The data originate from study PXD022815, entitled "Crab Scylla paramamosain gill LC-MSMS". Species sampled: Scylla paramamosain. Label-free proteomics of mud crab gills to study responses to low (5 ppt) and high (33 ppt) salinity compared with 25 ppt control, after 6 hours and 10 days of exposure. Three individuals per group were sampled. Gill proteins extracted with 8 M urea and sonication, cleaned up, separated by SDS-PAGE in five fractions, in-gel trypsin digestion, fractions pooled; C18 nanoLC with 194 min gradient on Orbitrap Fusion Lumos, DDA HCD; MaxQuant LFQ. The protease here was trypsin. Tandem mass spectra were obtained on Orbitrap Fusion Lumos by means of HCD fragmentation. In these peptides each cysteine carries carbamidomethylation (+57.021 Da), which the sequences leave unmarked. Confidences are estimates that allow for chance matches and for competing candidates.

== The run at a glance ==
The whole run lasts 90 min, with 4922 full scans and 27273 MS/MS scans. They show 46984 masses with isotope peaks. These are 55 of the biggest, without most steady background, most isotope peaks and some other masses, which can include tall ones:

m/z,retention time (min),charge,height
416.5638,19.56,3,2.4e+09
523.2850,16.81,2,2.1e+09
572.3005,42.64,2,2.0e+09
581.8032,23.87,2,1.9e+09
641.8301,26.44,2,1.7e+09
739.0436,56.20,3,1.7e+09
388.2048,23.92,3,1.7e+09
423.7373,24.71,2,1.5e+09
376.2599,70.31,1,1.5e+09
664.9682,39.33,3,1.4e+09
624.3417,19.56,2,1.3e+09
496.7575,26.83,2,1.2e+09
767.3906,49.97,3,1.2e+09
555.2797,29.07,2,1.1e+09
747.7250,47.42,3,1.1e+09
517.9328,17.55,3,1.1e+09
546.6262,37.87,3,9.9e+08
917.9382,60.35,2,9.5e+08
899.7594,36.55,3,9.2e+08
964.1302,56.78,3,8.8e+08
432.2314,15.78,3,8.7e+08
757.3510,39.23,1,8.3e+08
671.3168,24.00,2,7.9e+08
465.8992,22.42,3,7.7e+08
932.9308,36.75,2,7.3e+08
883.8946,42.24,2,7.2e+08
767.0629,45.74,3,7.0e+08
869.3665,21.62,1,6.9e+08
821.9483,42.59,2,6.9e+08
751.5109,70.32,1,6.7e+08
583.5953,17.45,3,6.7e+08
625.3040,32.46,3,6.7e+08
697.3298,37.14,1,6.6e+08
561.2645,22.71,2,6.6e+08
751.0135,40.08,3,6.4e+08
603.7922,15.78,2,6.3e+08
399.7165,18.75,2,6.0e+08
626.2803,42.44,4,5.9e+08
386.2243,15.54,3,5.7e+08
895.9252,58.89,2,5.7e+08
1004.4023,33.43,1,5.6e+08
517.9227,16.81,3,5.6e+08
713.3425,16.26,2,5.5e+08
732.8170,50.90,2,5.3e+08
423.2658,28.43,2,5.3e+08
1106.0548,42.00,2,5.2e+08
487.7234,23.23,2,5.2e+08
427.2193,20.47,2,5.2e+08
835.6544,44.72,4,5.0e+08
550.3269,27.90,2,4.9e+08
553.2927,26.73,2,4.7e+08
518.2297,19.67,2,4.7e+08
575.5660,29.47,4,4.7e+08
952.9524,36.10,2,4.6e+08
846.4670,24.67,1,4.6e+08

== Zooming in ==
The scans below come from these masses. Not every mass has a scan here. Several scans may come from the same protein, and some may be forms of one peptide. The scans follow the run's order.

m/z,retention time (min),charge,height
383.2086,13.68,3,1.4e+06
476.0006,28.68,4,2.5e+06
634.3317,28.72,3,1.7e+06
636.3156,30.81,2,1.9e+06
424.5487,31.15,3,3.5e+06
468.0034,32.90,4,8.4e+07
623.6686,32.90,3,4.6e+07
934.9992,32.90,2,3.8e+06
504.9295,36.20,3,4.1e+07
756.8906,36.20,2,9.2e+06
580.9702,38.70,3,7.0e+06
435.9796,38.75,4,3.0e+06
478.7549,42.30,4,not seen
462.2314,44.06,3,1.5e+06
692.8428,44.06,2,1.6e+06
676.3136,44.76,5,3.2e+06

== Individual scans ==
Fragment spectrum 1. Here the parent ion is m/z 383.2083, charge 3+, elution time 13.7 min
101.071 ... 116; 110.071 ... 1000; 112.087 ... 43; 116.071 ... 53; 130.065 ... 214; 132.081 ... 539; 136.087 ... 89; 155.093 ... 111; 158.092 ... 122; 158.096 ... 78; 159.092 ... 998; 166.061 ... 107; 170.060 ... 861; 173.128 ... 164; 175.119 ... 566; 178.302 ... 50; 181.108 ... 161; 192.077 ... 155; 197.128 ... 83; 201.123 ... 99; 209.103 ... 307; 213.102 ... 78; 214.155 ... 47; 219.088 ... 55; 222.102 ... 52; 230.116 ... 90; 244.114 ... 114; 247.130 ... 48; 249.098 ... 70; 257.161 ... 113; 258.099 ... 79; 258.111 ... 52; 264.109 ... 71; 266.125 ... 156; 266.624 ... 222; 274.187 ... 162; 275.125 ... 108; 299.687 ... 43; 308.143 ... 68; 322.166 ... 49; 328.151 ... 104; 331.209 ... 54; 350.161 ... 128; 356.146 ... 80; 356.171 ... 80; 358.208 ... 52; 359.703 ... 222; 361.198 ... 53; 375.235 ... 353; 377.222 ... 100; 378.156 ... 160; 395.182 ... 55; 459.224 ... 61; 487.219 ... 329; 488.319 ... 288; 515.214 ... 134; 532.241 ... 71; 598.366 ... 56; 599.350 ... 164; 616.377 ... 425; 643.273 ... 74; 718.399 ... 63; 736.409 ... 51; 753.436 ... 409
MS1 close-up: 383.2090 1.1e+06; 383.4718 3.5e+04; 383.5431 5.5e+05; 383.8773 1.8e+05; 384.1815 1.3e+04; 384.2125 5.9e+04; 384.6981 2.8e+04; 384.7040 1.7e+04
Rank 1: WAHHQLTVR
Assignment confidence: secure
Interpreted peaks: imm(H) = 110.071 | imm(W) = 159.092 | y1 = 175.119 | y5 = 616.377 | y6 = 753.436 | y3 = 375.235 | internal AH = 209.103 | y4 = 488.319 | b4²⁺ = 266.624 | internal TV-CO = 173.128 | y5-NH3 = 599.350 | y2 = 274.187 | internal AH-CO = 181.108 | internal HQ = 266.125 | y1-NH3 = 158.092 | imm(Q) = 101.071 | y2-NH3 = 257.161 | internal HH = 275.125 | y6²⁺ = 377.222 | internal TV = 201.123 | b5-NH3 = 643.273 | b4 = 532.241 | y5-H2O = 598.366 | b3 = 395.182 | y3-NH3 = 358.208 | y6-NH3 = 736.409 | internal HH-CO = 247.130 | imm(R-NH3) = 112.087 | y5-H2O²⁺ = 299.687

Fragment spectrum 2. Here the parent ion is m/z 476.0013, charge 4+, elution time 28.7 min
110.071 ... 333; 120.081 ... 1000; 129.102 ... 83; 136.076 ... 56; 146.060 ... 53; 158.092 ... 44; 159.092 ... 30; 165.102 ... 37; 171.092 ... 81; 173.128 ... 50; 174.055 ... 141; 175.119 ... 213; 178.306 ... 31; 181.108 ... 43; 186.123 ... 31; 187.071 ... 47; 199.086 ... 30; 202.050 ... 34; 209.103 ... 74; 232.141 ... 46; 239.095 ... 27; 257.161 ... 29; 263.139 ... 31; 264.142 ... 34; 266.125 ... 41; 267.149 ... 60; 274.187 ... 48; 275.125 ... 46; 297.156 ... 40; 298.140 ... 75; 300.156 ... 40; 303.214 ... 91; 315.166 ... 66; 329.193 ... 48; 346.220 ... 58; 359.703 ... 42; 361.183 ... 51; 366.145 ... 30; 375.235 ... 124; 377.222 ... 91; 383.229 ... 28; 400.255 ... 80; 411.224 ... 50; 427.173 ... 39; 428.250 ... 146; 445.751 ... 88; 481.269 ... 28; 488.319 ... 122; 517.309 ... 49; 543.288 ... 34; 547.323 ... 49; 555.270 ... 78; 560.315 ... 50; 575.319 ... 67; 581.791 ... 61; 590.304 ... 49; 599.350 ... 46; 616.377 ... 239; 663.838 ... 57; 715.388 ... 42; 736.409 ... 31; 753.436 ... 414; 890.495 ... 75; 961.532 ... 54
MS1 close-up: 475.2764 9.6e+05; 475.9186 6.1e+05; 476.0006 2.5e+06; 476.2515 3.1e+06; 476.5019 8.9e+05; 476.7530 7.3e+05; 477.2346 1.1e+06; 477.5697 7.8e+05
Relative to scan 1, this peptide measures about 753.37 Da heavier. Recurring here: that scan's y1, y2, y3, y4, y5, y6 and y6²⁺.
Rank 1: KGELFFW[Dioxidation]AHHQLTVR
Assignment confidence: probable
Interpreted peaks: imm(F) = 120.081 | y6 = 753.436 | imm(H) = 110.071 | y5 = 616.377 | y1 = 175.119 | b4 = 428.250 | y3 = 375.235 | y4 = 488.319 | y6²⁺ = 377.222 | y7²⁺ = 445.751 | a4 = 400.255 | b3-NH3 = 298.140 | y7 = 890.495 | internal AH = 209.103 | b5 = 575.319 | b3 = 315.166 | y9-NH3²⁺ = 581.791 | y10²⁺ = 663.838 | y8 = 961.532 | b4-NH3 = 411.224 | y9²⁺ = 590.304 | a5 = 547.323 | y2 = 274.187 | internal GE = 187.071 | y5-NH3 = 599.350 | internal HH = 275.125 | y1-NH3 = 158.092 | internal AH-CO = 181.108 | internal HQ = 266.125 | b3-H2O = 297.156 | internal GEL = 300.156 | internal W[Dioxidation]AH = 427.173 | b2 = 186.123 | y6-NH3 = 736.409 | imm(W) = 159.092 | internal FW[Dioxidation] = 366.145 | y2-NH3 = 257.161 | y8²⁺ = 481.269

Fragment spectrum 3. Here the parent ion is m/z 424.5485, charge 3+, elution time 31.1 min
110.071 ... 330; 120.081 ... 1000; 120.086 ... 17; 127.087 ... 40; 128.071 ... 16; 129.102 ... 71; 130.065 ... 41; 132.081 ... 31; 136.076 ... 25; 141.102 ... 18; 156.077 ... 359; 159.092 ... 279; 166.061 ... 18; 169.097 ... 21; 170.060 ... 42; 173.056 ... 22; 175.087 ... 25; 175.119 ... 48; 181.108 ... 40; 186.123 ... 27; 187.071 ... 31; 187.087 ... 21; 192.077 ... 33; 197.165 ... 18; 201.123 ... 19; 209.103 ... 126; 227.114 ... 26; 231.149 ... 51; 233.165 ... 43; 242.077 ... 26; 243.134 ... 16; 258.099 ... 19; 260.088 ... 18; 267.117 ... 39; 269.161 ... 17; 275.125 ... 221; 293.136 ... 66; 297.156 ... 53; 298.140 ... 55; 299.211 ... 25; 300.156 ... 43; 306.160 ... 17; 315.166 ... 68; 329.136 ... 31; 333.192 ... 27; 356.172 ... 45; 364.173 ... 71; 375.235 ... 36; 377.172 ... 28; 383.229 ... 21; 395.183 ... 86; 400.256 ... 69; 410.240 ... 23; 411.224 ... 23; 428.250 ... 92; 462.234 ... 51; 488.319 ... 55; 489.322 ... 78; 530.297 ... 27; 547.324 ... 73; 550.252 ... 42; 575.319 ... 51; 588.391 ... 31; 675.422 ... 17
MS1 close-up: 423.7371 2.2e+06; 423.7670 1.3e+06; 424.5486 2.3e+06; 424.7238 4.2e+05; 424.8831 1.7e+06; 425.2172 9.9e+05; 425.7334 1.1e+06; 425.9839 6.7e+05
Against scan 2, this peptide measures about 629.35 Da lighter. The peaks in common include that scan's b2, b3, b4 and b5.
Rank 1: KGELFFWAHH
Assignment confidence: secure
Interpreted peaks: imm(F) = 120.081 | y1 = 156.077 | imm(H) = 110.071 | imm(W) = 159.092 | y2-H2O = 275.125 | internal AH = 209.103 | b4 = 428.250 | internal WAH = 395.183 | a5 = 547.324 | y3 = 364.173 | a4 = 400.256 | b3 = 315.166 | y2 = 293.136 | b3-NH3 = 298.140 | b3-H2O = 297.156 | b5 = 575.319 | internal GEL = 300.156 | y4 = 550.252 | internal AH-CO = 181.108 | internal GE = 187.071 | b2 = 186.123 | b4-NH3 = 411.224 | b4-H2O = 410.240 | b2-NH3 = 169.097 | internal EL = 243.134

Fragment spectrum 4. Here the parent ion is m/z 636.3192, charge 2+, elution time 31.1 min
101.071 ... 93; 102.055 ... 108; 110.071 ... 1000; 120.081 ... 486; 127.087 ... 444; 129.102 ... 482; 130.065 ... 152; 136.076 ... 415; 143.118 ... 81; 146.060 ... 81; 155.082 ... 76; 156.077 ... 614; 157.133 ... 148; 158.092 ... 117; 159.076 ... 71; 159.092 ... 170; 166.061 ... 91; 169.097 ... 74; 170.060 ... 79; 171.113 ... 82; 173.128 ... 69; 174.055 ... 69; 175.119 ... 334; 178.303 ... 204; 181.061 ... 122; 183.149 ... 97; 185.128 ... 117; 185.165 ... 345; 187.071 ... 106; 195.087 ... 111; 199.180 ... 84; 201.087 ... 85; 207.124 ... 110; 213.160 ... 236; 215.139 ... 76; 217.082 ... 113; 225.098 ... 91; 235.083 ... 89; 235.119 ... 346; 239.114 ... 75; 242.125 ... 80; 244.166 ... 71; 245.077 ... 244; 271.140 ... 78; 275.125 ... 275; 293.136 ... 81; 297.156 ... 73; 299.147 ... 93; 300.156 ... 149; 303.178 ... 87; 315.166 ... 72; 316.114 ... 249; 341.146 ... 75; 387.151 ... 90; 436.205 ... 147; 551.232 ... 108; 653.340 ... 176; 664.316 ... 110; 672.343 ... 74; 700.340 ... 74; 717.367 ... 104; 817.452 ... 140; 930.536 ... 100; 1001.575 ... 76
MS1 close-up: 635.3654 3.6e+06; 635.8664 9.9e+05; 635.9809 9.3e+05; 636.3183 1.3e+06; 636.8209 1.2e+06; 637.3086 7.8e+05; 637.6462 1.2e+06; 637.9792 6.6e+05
Rank 1: KGELFFWAHH
Assignment confidence: outside chance
Interpreted peaks: imm(H) = 110.071 | y1 = 156.077 | imm(F) = 120.081 | y2-H2O = 275.125 | imm(W) = 159.092 | internal GEL = 300.156 | imm(E) = 102.055 | y2 = 293.136 | b2-NH3 = 169.097 | b3-H2O = 297.156 | b3 = 315.166

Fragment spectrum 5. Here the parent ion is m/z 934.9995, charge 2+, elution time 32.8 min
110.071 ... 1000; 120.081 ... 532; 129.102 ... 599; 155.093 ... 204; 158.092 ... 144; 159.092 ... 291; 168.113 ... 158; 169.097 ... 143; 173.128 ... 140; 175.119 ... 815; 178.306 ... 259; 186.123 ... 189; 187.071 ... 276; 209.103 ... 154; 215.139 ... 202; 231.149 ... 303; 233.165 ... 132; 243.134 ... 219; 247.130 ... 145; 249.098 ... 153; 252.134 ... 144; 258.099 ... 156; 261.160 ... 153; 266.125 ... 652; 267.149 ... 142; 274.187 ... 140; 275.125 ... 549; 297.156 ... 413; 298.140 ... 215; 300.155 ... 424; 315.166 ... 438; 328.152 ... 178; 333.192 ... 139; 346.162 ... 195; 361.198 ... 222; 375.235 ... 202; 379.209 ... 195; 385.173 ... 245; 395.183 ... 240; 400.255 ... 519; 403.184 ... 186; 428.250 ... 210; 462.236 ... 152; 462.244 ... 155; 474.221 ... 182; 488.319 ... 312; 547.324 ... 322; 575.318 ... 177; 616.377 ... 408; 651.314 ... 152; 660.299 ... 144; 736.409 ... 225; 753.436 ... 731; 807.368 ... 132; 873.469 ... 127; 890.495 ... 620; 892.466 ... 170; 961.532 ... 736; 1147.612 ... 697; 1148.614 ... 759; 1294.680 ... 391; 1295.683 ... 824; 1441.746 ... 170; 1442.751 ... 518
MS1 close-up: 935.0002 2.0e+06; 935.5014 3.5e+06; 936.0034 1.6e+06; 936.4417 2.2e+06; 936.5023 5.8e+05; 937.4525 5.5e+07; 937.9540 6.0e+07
Compared with scan 2, the neutral mass is about 31.99 Da lighter. Recurring here: scan 2's y1, y2, y3, y4, y5, y6, y7 and y8.
Rank 1: KGELFFWAHHQLTVR
Assignment confidence: secure
Interpreted peaks: imm(H) = 110.071 | y1 = 175.119 | y9 iso1 = 1148.614 | y8 = 961.532 | y6 = 753.436 | y9 = 1147.612 | internal HQ = 266.125 | y7 = 890.495 | internal HH = 275.125 | imm(F) = 120.081 | a4 = 400.255 | b3 = 315.166 | internal GEL = 300.155 | b3-H2O = 297.156 | y5 = 616.377 | y10 = 1294.680 | a5 = 547.324 | y4 = 488.319 | imm(W) = 159.092 | internal GE = 187.071 | internal WAH = 395.183 | y6-NH3 = 736.409 | internal EL = 243.134 | b3-NH3 = 298.140 | b4 = 428.250 | internal LT = 215.139 | y3 = 375.235 | internal HQL = 379.209 | internal AHH = 346.162 | b2 = 186.123 | internal HHQ = 403.184 | internal AHHQ = 474.221 | b5 = 575.318 | y11 = 1441.746 | b2-H2O = 168.113 | internal AH = 209.103 | internal LF = 261.160 | internal HH-CO = 247.130 | y1-NH3 = 158.092 | b2-NH3 = 169.097 | y2 = 274.187 | internal LF-CO = 233.165 | y7-NH3 = 873.469

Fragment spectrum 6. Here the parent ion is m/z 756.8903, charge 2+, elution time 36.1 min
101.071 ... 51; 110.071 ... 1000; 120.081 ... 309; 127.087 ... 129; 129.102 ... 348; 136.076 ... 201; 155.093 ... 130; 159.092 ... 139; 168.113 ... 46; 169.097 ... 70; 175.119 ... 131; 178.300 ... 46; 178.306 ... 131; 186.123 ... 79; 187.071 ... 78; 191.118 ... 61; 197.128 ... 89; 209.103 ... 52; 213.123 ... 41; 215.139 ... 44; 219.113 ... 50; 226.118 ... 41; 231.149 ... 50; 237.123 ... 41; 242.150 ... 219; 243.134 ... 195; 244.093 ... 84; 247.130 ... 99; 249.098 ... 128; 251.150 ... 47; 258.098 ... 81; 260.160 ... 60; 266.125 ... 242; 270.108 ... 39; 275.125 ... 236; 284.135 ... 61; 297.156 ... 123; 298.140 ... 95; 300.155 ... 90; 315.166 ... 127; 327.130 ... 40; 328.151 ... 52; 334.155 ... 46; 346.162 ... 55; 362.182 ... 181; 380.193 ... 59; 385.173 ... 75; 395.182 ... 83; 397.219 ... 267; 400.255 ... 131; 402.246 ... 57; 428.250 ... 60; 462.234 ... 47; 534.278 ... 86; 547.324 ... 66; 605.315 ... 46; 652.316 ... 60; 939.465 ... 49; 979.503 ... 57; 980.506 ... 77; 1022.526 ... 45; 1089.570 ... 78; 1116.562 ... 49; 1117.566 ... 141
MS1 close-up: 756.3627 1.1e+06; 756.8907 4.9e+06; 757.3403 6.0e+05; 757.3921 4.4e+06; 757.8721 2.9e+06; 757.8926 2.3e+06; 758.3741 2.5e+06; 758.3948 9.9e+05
Relative to scan 3, this peptide measures about 241.14 Da heavier. The peaks in common include scan 3's b2, b3 and b4. Moved by the same mass: scan 3's y1 to 397.219 (y3 here), y2 to 534.278 (y4 here), y3 to 605.315 (y5 here).
Rank 1: KGELFFWAHHQL
Assignment confidence: secure
Interpreted peaks: imm(H) = 110.071 | imm(F) = 120.081 | y3 = 397.219 | y2-H2O = 242.150 | y2-NH3 = 243.134 | imm(W) = 159.092 | a4 = 400.255 | b3 = 315.166 | b3-H2O = 297.156 | b3-NH3 = 298.140 | internal GEL = 300.155 | y4 = 534.278 | internal WAH = 395.182 | b2 = 186.123 | b2-NH3 = 169.097 | b4 = 428.250 | y2 = 260.160 | y3-NH3 = 380.193 | b8 = 979.503 | internal AHH = 346.162 | imm(Q) = 101.071 | b9 = 1116.562 | y5 = 605.315 | b2-H2O = 168.113

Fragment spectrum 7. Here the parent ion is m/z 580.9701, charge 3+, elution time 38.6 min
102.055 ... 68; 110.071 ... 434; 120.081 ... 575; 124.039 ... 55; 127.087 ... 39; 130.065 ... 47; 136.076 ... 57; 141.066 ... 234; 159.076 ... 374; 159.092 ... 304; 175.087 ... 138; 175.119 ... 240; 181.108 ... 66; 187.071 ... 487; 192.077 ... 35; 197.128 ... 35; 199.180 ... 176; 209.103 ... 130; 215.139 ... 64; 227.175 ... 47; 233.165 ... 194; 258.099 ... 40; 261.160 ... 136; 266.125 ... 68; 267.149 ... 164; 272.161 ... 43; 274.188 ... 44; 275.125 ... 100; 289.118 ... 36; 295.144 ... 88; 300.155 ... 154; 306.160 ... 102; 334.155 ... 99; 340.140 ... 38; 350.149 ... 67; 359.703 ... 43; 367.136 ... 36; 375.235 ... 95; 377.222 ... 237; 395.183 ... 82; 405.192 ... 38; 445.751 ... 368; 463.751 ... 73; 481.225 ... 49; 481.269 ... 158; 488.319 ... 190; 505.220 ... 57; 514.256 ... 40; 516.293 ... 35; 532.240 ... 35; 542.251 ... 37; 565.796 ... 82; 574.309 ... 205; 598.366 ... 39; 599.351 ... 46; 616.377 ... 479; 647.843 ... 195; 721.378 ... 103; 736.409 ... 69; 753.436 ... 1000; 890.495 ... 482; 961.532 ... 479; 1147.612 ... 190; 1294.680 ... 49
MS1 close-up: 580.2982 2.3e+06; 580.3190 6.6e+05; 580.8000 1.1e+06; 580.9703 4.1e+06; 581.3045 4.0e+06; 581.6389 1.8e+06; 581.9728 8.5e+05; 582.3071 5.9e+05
Relative to scan 5, this peptide measures about 128.10 Da lighter. Recurring here: scan 5's y3, y4, y5, y6, y7, y8, y9 and y10. Shifted by that mass: scan 5's b3 to 187.071 (b2 here), b4 to 300.155 (b3 here).
Rank 1: GELFFWAHHQLTVR
Assignment confidence: secure
Interpreted peaks: y6 = 753.436 | imm(F) = 120.081 | b2 = 187.071 | y7 = 890.495 | y8 = 961.532 | y5 = 616.377 | imm(H) = 110.071 | a2 = 159.076 | y7²⁺ = 445.751 | imm(W) = 159.092 | y1 = 175.119 | y6²⁺ = 377.222 | y9²⁺ = 574.309 | y10²⁺ = 647.843 | internal LF-CO = 233.165 | y4 = 488.319 | y9 = 1147.612 | internal FF-CO = 267.149 | y8²⁺ = 481.269 | b3 = 300.155 | internal LF = 261.160 | internal AH = 209.103 | y11²⁺ = 721.378 | internal FW-CO = 306.160 | internal HH = 275.125 | internal FW = 334.155 | y3 = 375.235 | internal FF = 295.144 | internal WAH = 395.183 | y9-NH3²⁺ = 565.796 | y6-NH3 = 736.409 | imm(E) = 102.055 | internal HQ = 266.125 | internal AH-CO = 181.108 | internal LT = 215.139 | internal FFW = 481.225 | y10 = 1294.680 | y5-NH3 = 599.351 | y2 = 274.188 | a3 = 272.161 | y5-H2O = 598.366 | internal FWA = 405.192 | internal FWAH = 542.251 | internal LT-H2O = 197.128 | internal WAHH = 532.240

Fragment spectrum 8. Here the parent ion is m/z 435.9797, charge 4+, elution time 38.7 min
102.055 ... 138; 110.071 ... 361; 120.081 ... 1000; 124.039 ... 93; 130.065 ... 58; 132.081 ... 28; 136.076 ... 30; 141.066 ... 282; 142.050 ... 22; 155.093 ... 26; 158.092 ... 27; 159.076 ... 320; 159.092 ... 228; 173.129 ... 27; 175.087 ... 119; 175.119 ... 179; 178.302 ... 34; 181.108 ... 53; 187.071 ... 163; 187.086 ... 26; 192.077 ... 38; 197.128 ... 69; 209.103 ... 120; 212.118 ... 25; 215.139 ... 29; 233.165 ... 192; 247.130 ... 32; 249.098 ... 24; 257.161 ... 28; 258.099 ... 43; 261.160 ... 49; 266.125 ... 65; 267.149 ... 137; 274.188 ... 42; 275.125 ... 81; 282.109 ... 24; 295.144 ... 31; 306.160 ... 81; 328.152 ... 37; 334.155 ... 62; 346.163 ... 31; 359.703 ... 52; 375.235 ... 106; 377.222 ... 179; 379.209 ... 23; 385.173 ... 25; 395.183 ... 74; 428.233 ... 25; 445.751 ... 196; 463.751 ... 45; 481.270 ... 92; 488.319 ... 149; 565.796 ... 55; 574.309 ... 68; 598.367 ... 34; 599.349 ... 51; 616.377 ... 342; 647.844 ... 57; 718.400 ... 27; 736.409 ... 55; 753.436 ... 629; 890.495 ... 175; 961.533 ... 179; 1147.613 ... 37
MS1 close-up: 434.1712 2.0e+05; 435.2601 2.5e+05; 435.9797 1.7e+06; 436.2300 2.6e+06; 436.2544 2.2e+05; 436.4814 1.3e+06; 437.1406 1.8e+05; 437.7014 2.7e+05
Same neutral mass as scan 7, at another charge and at about the same time. The peaks in common include that scan's y6²⁺, y7, y7²⁺, y8, y8²⁺, y9, y9²⁺ and y10²⁺.
Rank 1: GELFFWAHHQLTVR
Assignment confidence: secure
Interpreted peaks: imm(F) = 120.081 | y6 = 753.436 | imm(H) = 110.071 | y5 = 616.377 | a2 = 159.076 | imm(W) = 159.092 | y7²⁺ = 445.751 | internal LF-CO = 233.165 | y1 = 175.119 | y8 = 961.533 | y6²⁺ = 377.222 | y7 = 890.495 | b2 = 187.071 | y4 = 488.319 | imm(E) = 102.055 | internal FF-CO = 267.149 | internal AH = 209.103 | y3 = 375.235 | y8²⁺ = 481.270 | internal FW-CO = 306.160 | internal HH = 275.125 | internal WAH = 395.183 | internal LT-H2O = 197.128 | y9²⁺ = 574.309 | internal HQ = 266.125 | internal FW = 334.155 | y10²⁺ = 647.844 | y9-NH3²⁺ = 565.796 | y6-NH3 = 736.409 | internal AH-CO = 181.108 | y5-NH3 = 599.349 | internal LF = 261.160 | y2 = 274.188 | y9 = 1147.613 | y5-H2O = 598.367 | internal HH-CO = 247.130 | internal FF = 295.144 | internal AHH = 346.163 | internal LT = 215.139 | y2-NH3 = 257.161 | y1-NH3 = 158.092 | internal HQL = 379.209

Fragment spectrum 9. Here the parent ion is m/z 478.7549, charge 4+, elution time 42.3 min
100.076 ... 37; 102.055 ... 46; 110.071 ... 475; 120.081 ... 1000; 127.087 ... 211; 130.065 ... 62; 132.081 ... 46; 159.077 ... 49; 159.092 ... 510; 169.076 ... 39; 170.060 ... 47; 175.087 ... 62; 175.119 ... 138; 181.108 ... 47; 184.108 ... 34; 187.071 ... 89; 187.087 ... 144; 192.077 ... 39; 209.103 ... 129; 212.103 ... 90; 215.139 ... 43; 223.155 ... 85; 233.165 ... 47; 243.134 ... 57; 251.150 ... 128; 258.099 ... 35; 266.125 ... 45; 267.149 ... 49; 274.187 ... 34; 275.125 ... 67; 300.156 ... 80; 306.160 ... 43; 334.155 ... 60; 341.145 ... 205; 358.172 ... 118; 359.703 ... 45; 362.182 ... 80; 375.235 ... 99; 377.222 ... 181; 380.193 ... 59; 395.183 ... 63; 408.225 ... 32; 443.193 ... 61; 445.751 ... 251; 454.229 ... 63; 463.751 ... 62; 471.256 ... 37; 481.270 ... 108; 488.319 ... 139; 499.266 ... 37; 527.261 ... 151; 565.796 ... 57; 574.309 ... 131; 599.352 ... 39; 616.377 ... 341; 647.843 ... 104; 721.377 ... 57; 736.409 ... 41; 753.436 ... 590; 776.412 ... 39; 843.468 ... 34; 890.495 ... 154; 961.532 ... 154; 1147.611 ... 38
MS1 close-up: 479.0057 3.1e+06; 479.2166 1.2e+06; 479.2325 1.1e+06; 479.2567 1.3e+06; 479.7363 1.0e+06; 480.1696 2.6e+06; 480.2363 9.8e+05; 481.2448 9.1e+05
Compared with scan 5, this peptide measures about 43.01 Da heavier. The peaks in common include that scan's y2, y3, y4, y5, y6, y7, y8 and y9. Moved by the same mass: scan 5's b3 to 358.172, b4 to 471.256.
Rank 1: [Carbamyl]-KGELFFWAHHQLTVR
Assignment confidence: favoured
Other candidates: K[Carbamyl]GELFFWAHHQLTVR [outside chance]
The site of the modification is ambiguous.
Interpreted peaks (top candidate): imm(F) = 120.081 | y6 = 753.436 | imm(W) = 159.092 | imm(H) = 110.071 | y5 = 616.377 | y7²⁺ = 445.751 | b3-NH3 = 341.145 | y6²⁺ = 377.222 | y8 = 961.532 | y7 = 890.495 | y4 = 488.319 | y1 = 175.119 | y9²⁺ = 574.309 | internal AH = 209.103 | b3 = 358.172 | y8²⁺ = 481.270 | y10²⁺ = 647.843 | y3 = 375.235 | b2-NH3 = 212.103 | internal GE = 187.071 | internal GEL = 300.156 | internal HH = 275.125 | b4-NH3 = 454.229 | internal WAH = 395.183 | internal FW = 334.155 | y11²⁺ = 721.377 | y9-NH3²⁺ = 565.796 | internal EL = 243.134 | internal GE-CO = 159.077 | internal AH-CO = 181.108 | imm(E) = 102.055 | internal HQ = 266.125 | internal LT = 215.139 | internal FW-CO = 306.160 | y6-NH3 = 736.409 | y5-NH3 = 599.352 | y9 = 1147.611 | b4 = 471.256 | y2 = 274.187 | internal LFF = 408.225

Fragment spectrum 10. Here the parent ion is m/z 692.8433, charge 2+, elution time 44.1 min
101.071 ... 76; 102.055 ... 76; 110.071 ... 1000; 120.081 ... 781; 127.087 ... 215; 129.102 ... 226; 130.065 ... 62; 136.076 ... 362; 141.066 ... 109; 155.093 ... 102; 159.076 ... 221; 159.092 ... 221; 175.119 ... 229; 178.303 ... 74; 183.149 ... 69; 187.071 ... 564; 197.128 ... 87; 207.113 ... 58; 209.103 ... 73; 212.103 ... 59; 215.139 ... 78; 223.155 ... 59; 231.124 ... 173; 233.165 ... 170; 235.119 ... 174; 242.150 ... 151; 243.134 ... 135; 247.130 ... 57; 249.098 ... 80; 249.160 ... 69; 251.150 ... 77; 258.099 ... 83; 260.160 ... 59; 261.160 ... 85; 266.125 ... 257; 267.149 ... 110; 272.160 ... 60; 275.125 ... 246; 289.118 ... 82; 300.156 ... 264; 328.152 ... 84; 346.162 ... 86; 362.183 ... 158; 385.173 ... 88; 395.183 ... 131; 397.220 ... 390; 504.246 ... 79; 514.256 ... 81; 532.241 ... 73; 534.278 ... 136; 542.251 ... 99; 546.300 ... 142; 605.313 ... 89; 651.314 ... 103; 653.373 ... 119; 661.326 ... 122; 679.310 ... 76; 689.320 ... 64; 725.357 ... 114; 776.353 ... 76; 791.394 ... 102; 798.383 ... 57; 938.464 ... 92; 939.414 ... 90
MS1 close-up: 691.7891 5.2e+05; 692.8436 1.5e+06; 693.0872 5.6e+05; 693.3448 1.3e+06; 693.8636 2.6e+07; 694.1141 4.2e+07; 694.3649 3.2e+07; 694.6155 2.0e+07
Compared with scan 6, the neutral mass is about 128.09 Da lighter. Shared peaks include scan 6's y2, y3, y4 and y5. Shifted by that mass: scan 6's b3 to 187.071 (b2 here), b4 to 300.156 (b3 here).
Rank 1: GELFFWAHHQL
Assignment confidence: secure
Interpreted peaks: imm(H) = 110.071 | imm(F) = 120.081 | b2 = 187.071 | y3 = 397.220 | b3 = 300.156 | internal HQ = 266.125 | internal HH = 275.125 | imm(W) = 159.092 | a2 = 159.076 | internal LF-CO = 233.165 | y2-H2O = 242.150 | y4 = 534.278 | y2-NH3 = 243.134 | internal WAH = 395.183 | y6 = 791.394 | internal FWAH = 542.251 | y7 = 938.464 | y5 = 605.313 | internal AHH = 346.162 | internal LF = 261.160 | imm(Q) = 101.071 | imm(E) = 102.055 | internal AH = 209.103 | internal WAHH = 532.241 | a3 = 272.160 | y2 = 260.160 | internal HH-CO = 247.130

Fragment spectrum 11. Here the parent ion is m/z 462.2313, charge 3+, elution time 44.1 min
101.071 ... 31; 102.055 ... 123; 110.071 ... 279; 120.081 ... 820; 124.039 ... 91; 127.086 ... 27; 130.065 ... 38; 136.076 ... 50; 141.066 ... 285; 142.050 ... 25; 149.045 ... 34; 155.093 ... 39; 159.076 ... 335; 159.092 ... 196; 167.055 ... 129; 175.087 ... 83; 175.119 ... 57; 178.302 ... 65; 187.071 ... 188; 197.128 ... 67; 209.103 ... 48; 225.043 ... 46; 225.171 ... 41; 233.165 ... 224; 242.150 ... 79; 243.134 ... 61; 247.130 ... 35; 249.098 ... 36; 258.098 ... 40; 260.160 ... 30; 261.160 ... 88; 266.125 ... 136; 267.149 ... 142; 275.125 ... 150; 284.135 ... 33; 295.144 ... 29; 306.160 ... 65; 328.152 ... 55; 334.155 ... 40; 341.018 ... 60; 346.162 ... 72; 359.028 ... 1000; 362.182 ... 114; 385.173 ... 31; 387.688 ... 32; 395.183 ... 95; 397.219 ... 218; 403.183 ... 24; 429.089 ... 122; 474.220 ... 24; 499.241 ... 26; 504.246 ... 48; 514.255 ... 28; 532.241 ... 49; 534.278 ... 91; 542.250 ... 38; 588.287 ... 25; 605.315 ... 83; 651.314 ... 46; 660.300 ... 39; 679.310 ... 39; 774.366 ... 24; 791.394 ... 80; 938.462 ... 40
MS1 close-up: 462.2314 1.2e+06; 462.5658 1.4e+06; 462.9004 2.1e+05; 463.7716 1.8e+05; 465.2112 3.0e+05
The same neutral mass as scan 10, at another charge and at about the same time. Shared peaks include that scan's b2, y2, y3, y4, y5, y6 and y7.
Rank 1: GELFFWAHHQL
Assignment confidence: secure
Interpreted peaks: imm(F) = 120.081 | a2 = 159.076 | imm(H) = 110.071 | y3 = 397.219 | imm(W) = 159.092 | b2 = 187.071 | imm(E) = 102.055 | internal WAH = 395.183 | y4 = 534.278 | y5 = 605.315 | y6 = 791.394 | y2-H2O = 242.150 | internal AHH = 346.162 | y2-NH3 = 243.134 | internal WAHH = 532.241 | y7 = 938.462 | internal FWAH = 542.250 | y6-NH3²⁺ = 387.688 | imm(Q) = 101.071 | y2 = 260.160 | y5-NH3 = 588.287 | internal HHQ = 403.183 | y6-NH3 = 774.366 | internal AHHQ = 474.220

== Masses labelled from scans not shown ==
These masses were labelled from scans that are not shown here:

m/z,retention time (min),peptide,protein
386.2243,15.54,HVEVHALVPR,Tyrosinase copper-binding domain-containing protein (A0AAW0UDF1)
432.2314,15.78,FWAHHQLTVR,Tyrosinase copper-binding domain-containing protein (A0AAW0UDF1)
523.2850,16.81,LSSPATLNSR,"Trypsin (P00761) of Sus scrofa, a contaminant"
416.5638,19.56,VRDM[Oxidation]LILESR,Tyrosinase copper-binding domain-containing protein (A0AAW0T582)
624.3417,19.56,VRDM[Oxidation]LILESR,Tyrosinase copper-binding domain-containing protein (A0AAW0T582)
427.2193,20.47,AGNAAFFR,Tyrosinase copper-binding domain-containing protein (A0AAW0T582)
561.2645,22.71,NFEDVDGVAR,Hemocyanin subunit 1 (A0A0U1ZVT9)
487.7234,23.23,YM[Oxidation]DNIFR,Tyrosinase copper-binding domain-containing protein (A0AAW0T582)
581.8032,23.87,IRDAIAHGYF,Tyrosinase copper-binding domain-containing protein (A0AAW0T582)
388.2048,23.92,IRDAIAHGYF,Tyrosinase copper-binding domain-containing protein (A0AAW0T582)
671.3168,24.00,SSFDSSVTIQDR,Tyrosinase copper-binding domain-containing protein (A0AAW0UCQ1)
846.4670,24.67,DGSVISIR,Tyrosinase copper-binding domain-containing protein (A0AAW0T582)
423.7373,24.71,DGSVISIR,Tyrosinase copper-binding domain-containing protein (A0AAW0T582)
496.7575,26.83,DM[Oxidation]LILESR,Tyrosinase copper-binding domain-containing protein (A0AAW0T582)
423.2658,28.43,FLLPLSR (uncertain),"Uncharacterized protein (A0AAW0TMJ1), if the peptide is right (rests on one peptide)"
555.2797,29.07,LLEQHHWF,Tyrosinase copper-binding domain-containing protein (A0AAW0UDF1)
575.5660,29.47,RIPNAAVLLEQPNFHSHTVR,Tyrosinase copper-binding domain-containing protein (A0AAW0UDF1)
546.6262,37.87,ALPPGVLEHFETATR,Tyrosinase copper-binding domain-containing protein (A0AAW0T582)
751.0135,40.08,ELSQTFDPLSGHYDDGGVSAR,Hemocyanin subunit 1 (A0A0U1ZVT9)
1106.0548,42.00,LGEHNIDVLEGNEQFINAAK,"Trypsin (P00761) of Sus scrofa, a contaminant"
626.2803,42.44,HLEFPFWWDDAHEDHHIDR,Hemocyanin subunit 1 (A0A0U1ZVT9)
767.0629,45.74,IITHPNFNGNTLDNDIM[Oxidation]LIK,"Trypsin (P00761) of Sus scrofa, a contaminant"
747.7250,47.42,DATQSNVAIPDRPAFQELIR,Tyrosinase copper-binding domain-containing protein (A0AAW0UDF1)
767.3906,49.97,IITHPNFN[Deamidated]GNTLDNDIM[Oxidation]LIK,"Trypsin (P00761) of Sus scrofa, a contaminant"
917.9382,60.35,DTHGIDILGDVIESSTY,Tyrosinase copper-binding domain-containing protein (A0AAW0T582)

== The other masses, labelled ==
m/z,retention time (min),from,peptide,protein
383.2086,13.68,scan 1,WAHHQLTVR,Tyrosinase copper-binding domain-containing protein (A0AAW0UDF1)
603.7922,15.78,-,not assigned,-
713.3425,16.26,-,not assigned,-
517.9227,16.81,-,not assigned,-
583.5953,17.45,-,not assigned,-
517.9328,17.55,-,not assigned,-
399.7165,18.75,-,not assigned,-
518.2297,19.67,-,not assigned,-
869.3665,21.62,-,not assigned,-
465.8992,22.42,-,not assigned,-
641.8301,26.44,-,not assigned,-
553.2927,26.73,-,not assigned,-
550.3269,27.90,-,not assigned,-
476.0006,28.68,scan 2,KGELFFW[Dioxidation]AHHQLTVR,Tyrosinase copper-binding domain-containing protein (A0AAW0UDF1)
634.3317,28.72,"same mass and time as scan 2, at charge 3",KGELFFW[Dioxidation]AHHQLTVR,Tyrosinase copper-binding domain-containing protein (A0AAW0UDF1)
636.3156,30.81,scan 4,KGELFFWAHH (only a guess),"Tyrosinase copper-binding domain-containing protein (A0AAW0UDF1), if the peptide is right"
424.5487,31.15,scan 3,KGELFFWAHH,Tyrosinase copper-binding domain-containing protein (A0AAW0UDF1)
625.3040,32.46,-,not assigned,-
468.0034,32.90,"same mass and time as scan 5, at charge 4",KGELFFWAHHQLTVR,Tyrosinase copper-binding domain-containing protein (A0AAW0UDF1)
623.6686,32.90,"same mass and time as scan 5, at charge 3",KGELFFWAHHQLTVR,Tyrosinase copper-binding domain-containing protein (A0AAW0UDF1)
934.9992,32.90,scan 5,KGELFFWAHHQLTVR,Tyrosinase copper-binding domain-containing protein (A0AAW0UDF1)
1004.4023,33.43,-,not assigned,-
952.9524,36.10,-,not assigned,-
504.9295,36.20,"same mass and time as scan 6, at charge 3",KGELFFWAHHQL,Tyrosinase copper-binding domain-containing protein (A0AAW0UDF1)
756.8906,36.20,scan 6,KGELFFWAHHQL,Tyrosinase copper-binding domain-containing protein (A0AAW0UDF1)
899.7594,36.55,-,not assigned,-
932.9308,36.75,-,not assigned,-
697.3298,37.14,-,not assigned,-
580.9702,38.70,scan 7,GELFFWAHHQLTVR,Tyrosinase copper-binding domain-containing protein (A0AAW0UDF1)
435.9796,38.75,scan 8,GELFFWAHHQLTVR,Tyrosinase copper-binding domain-containing protein (A0AAW0UDF1)
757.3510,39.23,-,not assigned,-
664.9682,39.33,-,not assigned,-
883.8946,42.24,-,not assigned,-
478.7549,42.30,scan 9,[Carbamyl]-KGELFFWAHHQLTVR (site uncertain),Tyrosinase copper-binding domain-containing protein (A0AAW0UDF1)
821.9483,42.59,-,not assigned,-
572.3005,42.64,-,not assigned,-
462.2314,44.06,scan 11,GELFFWAHHQL,Tyrosinase copper-binding domain-containing protein (A0AAW0UDF1)
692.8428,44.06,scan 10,GELFFWAHHQL,Tyrosinase copper-binding domain-containing protein (A0AAW0UDF1)
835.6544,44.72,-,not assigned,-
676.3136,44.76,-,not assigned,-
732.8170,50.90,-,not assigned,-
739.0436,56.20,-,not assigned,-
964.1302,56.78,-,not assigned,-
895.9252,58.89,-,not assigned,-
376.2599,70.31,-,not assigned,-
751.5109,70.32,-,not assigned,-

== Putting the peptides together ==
- Scans 1, 2, 3, 5, 6, 7, 8, 9, 10 and 11: 6 peptides of Tyrosinase copper-binding domain-containing protein (O3P69_004988, A0AAW0UDF1). These scans cover residues 229-243 of its 834 residues. Scan 4 may belong here too.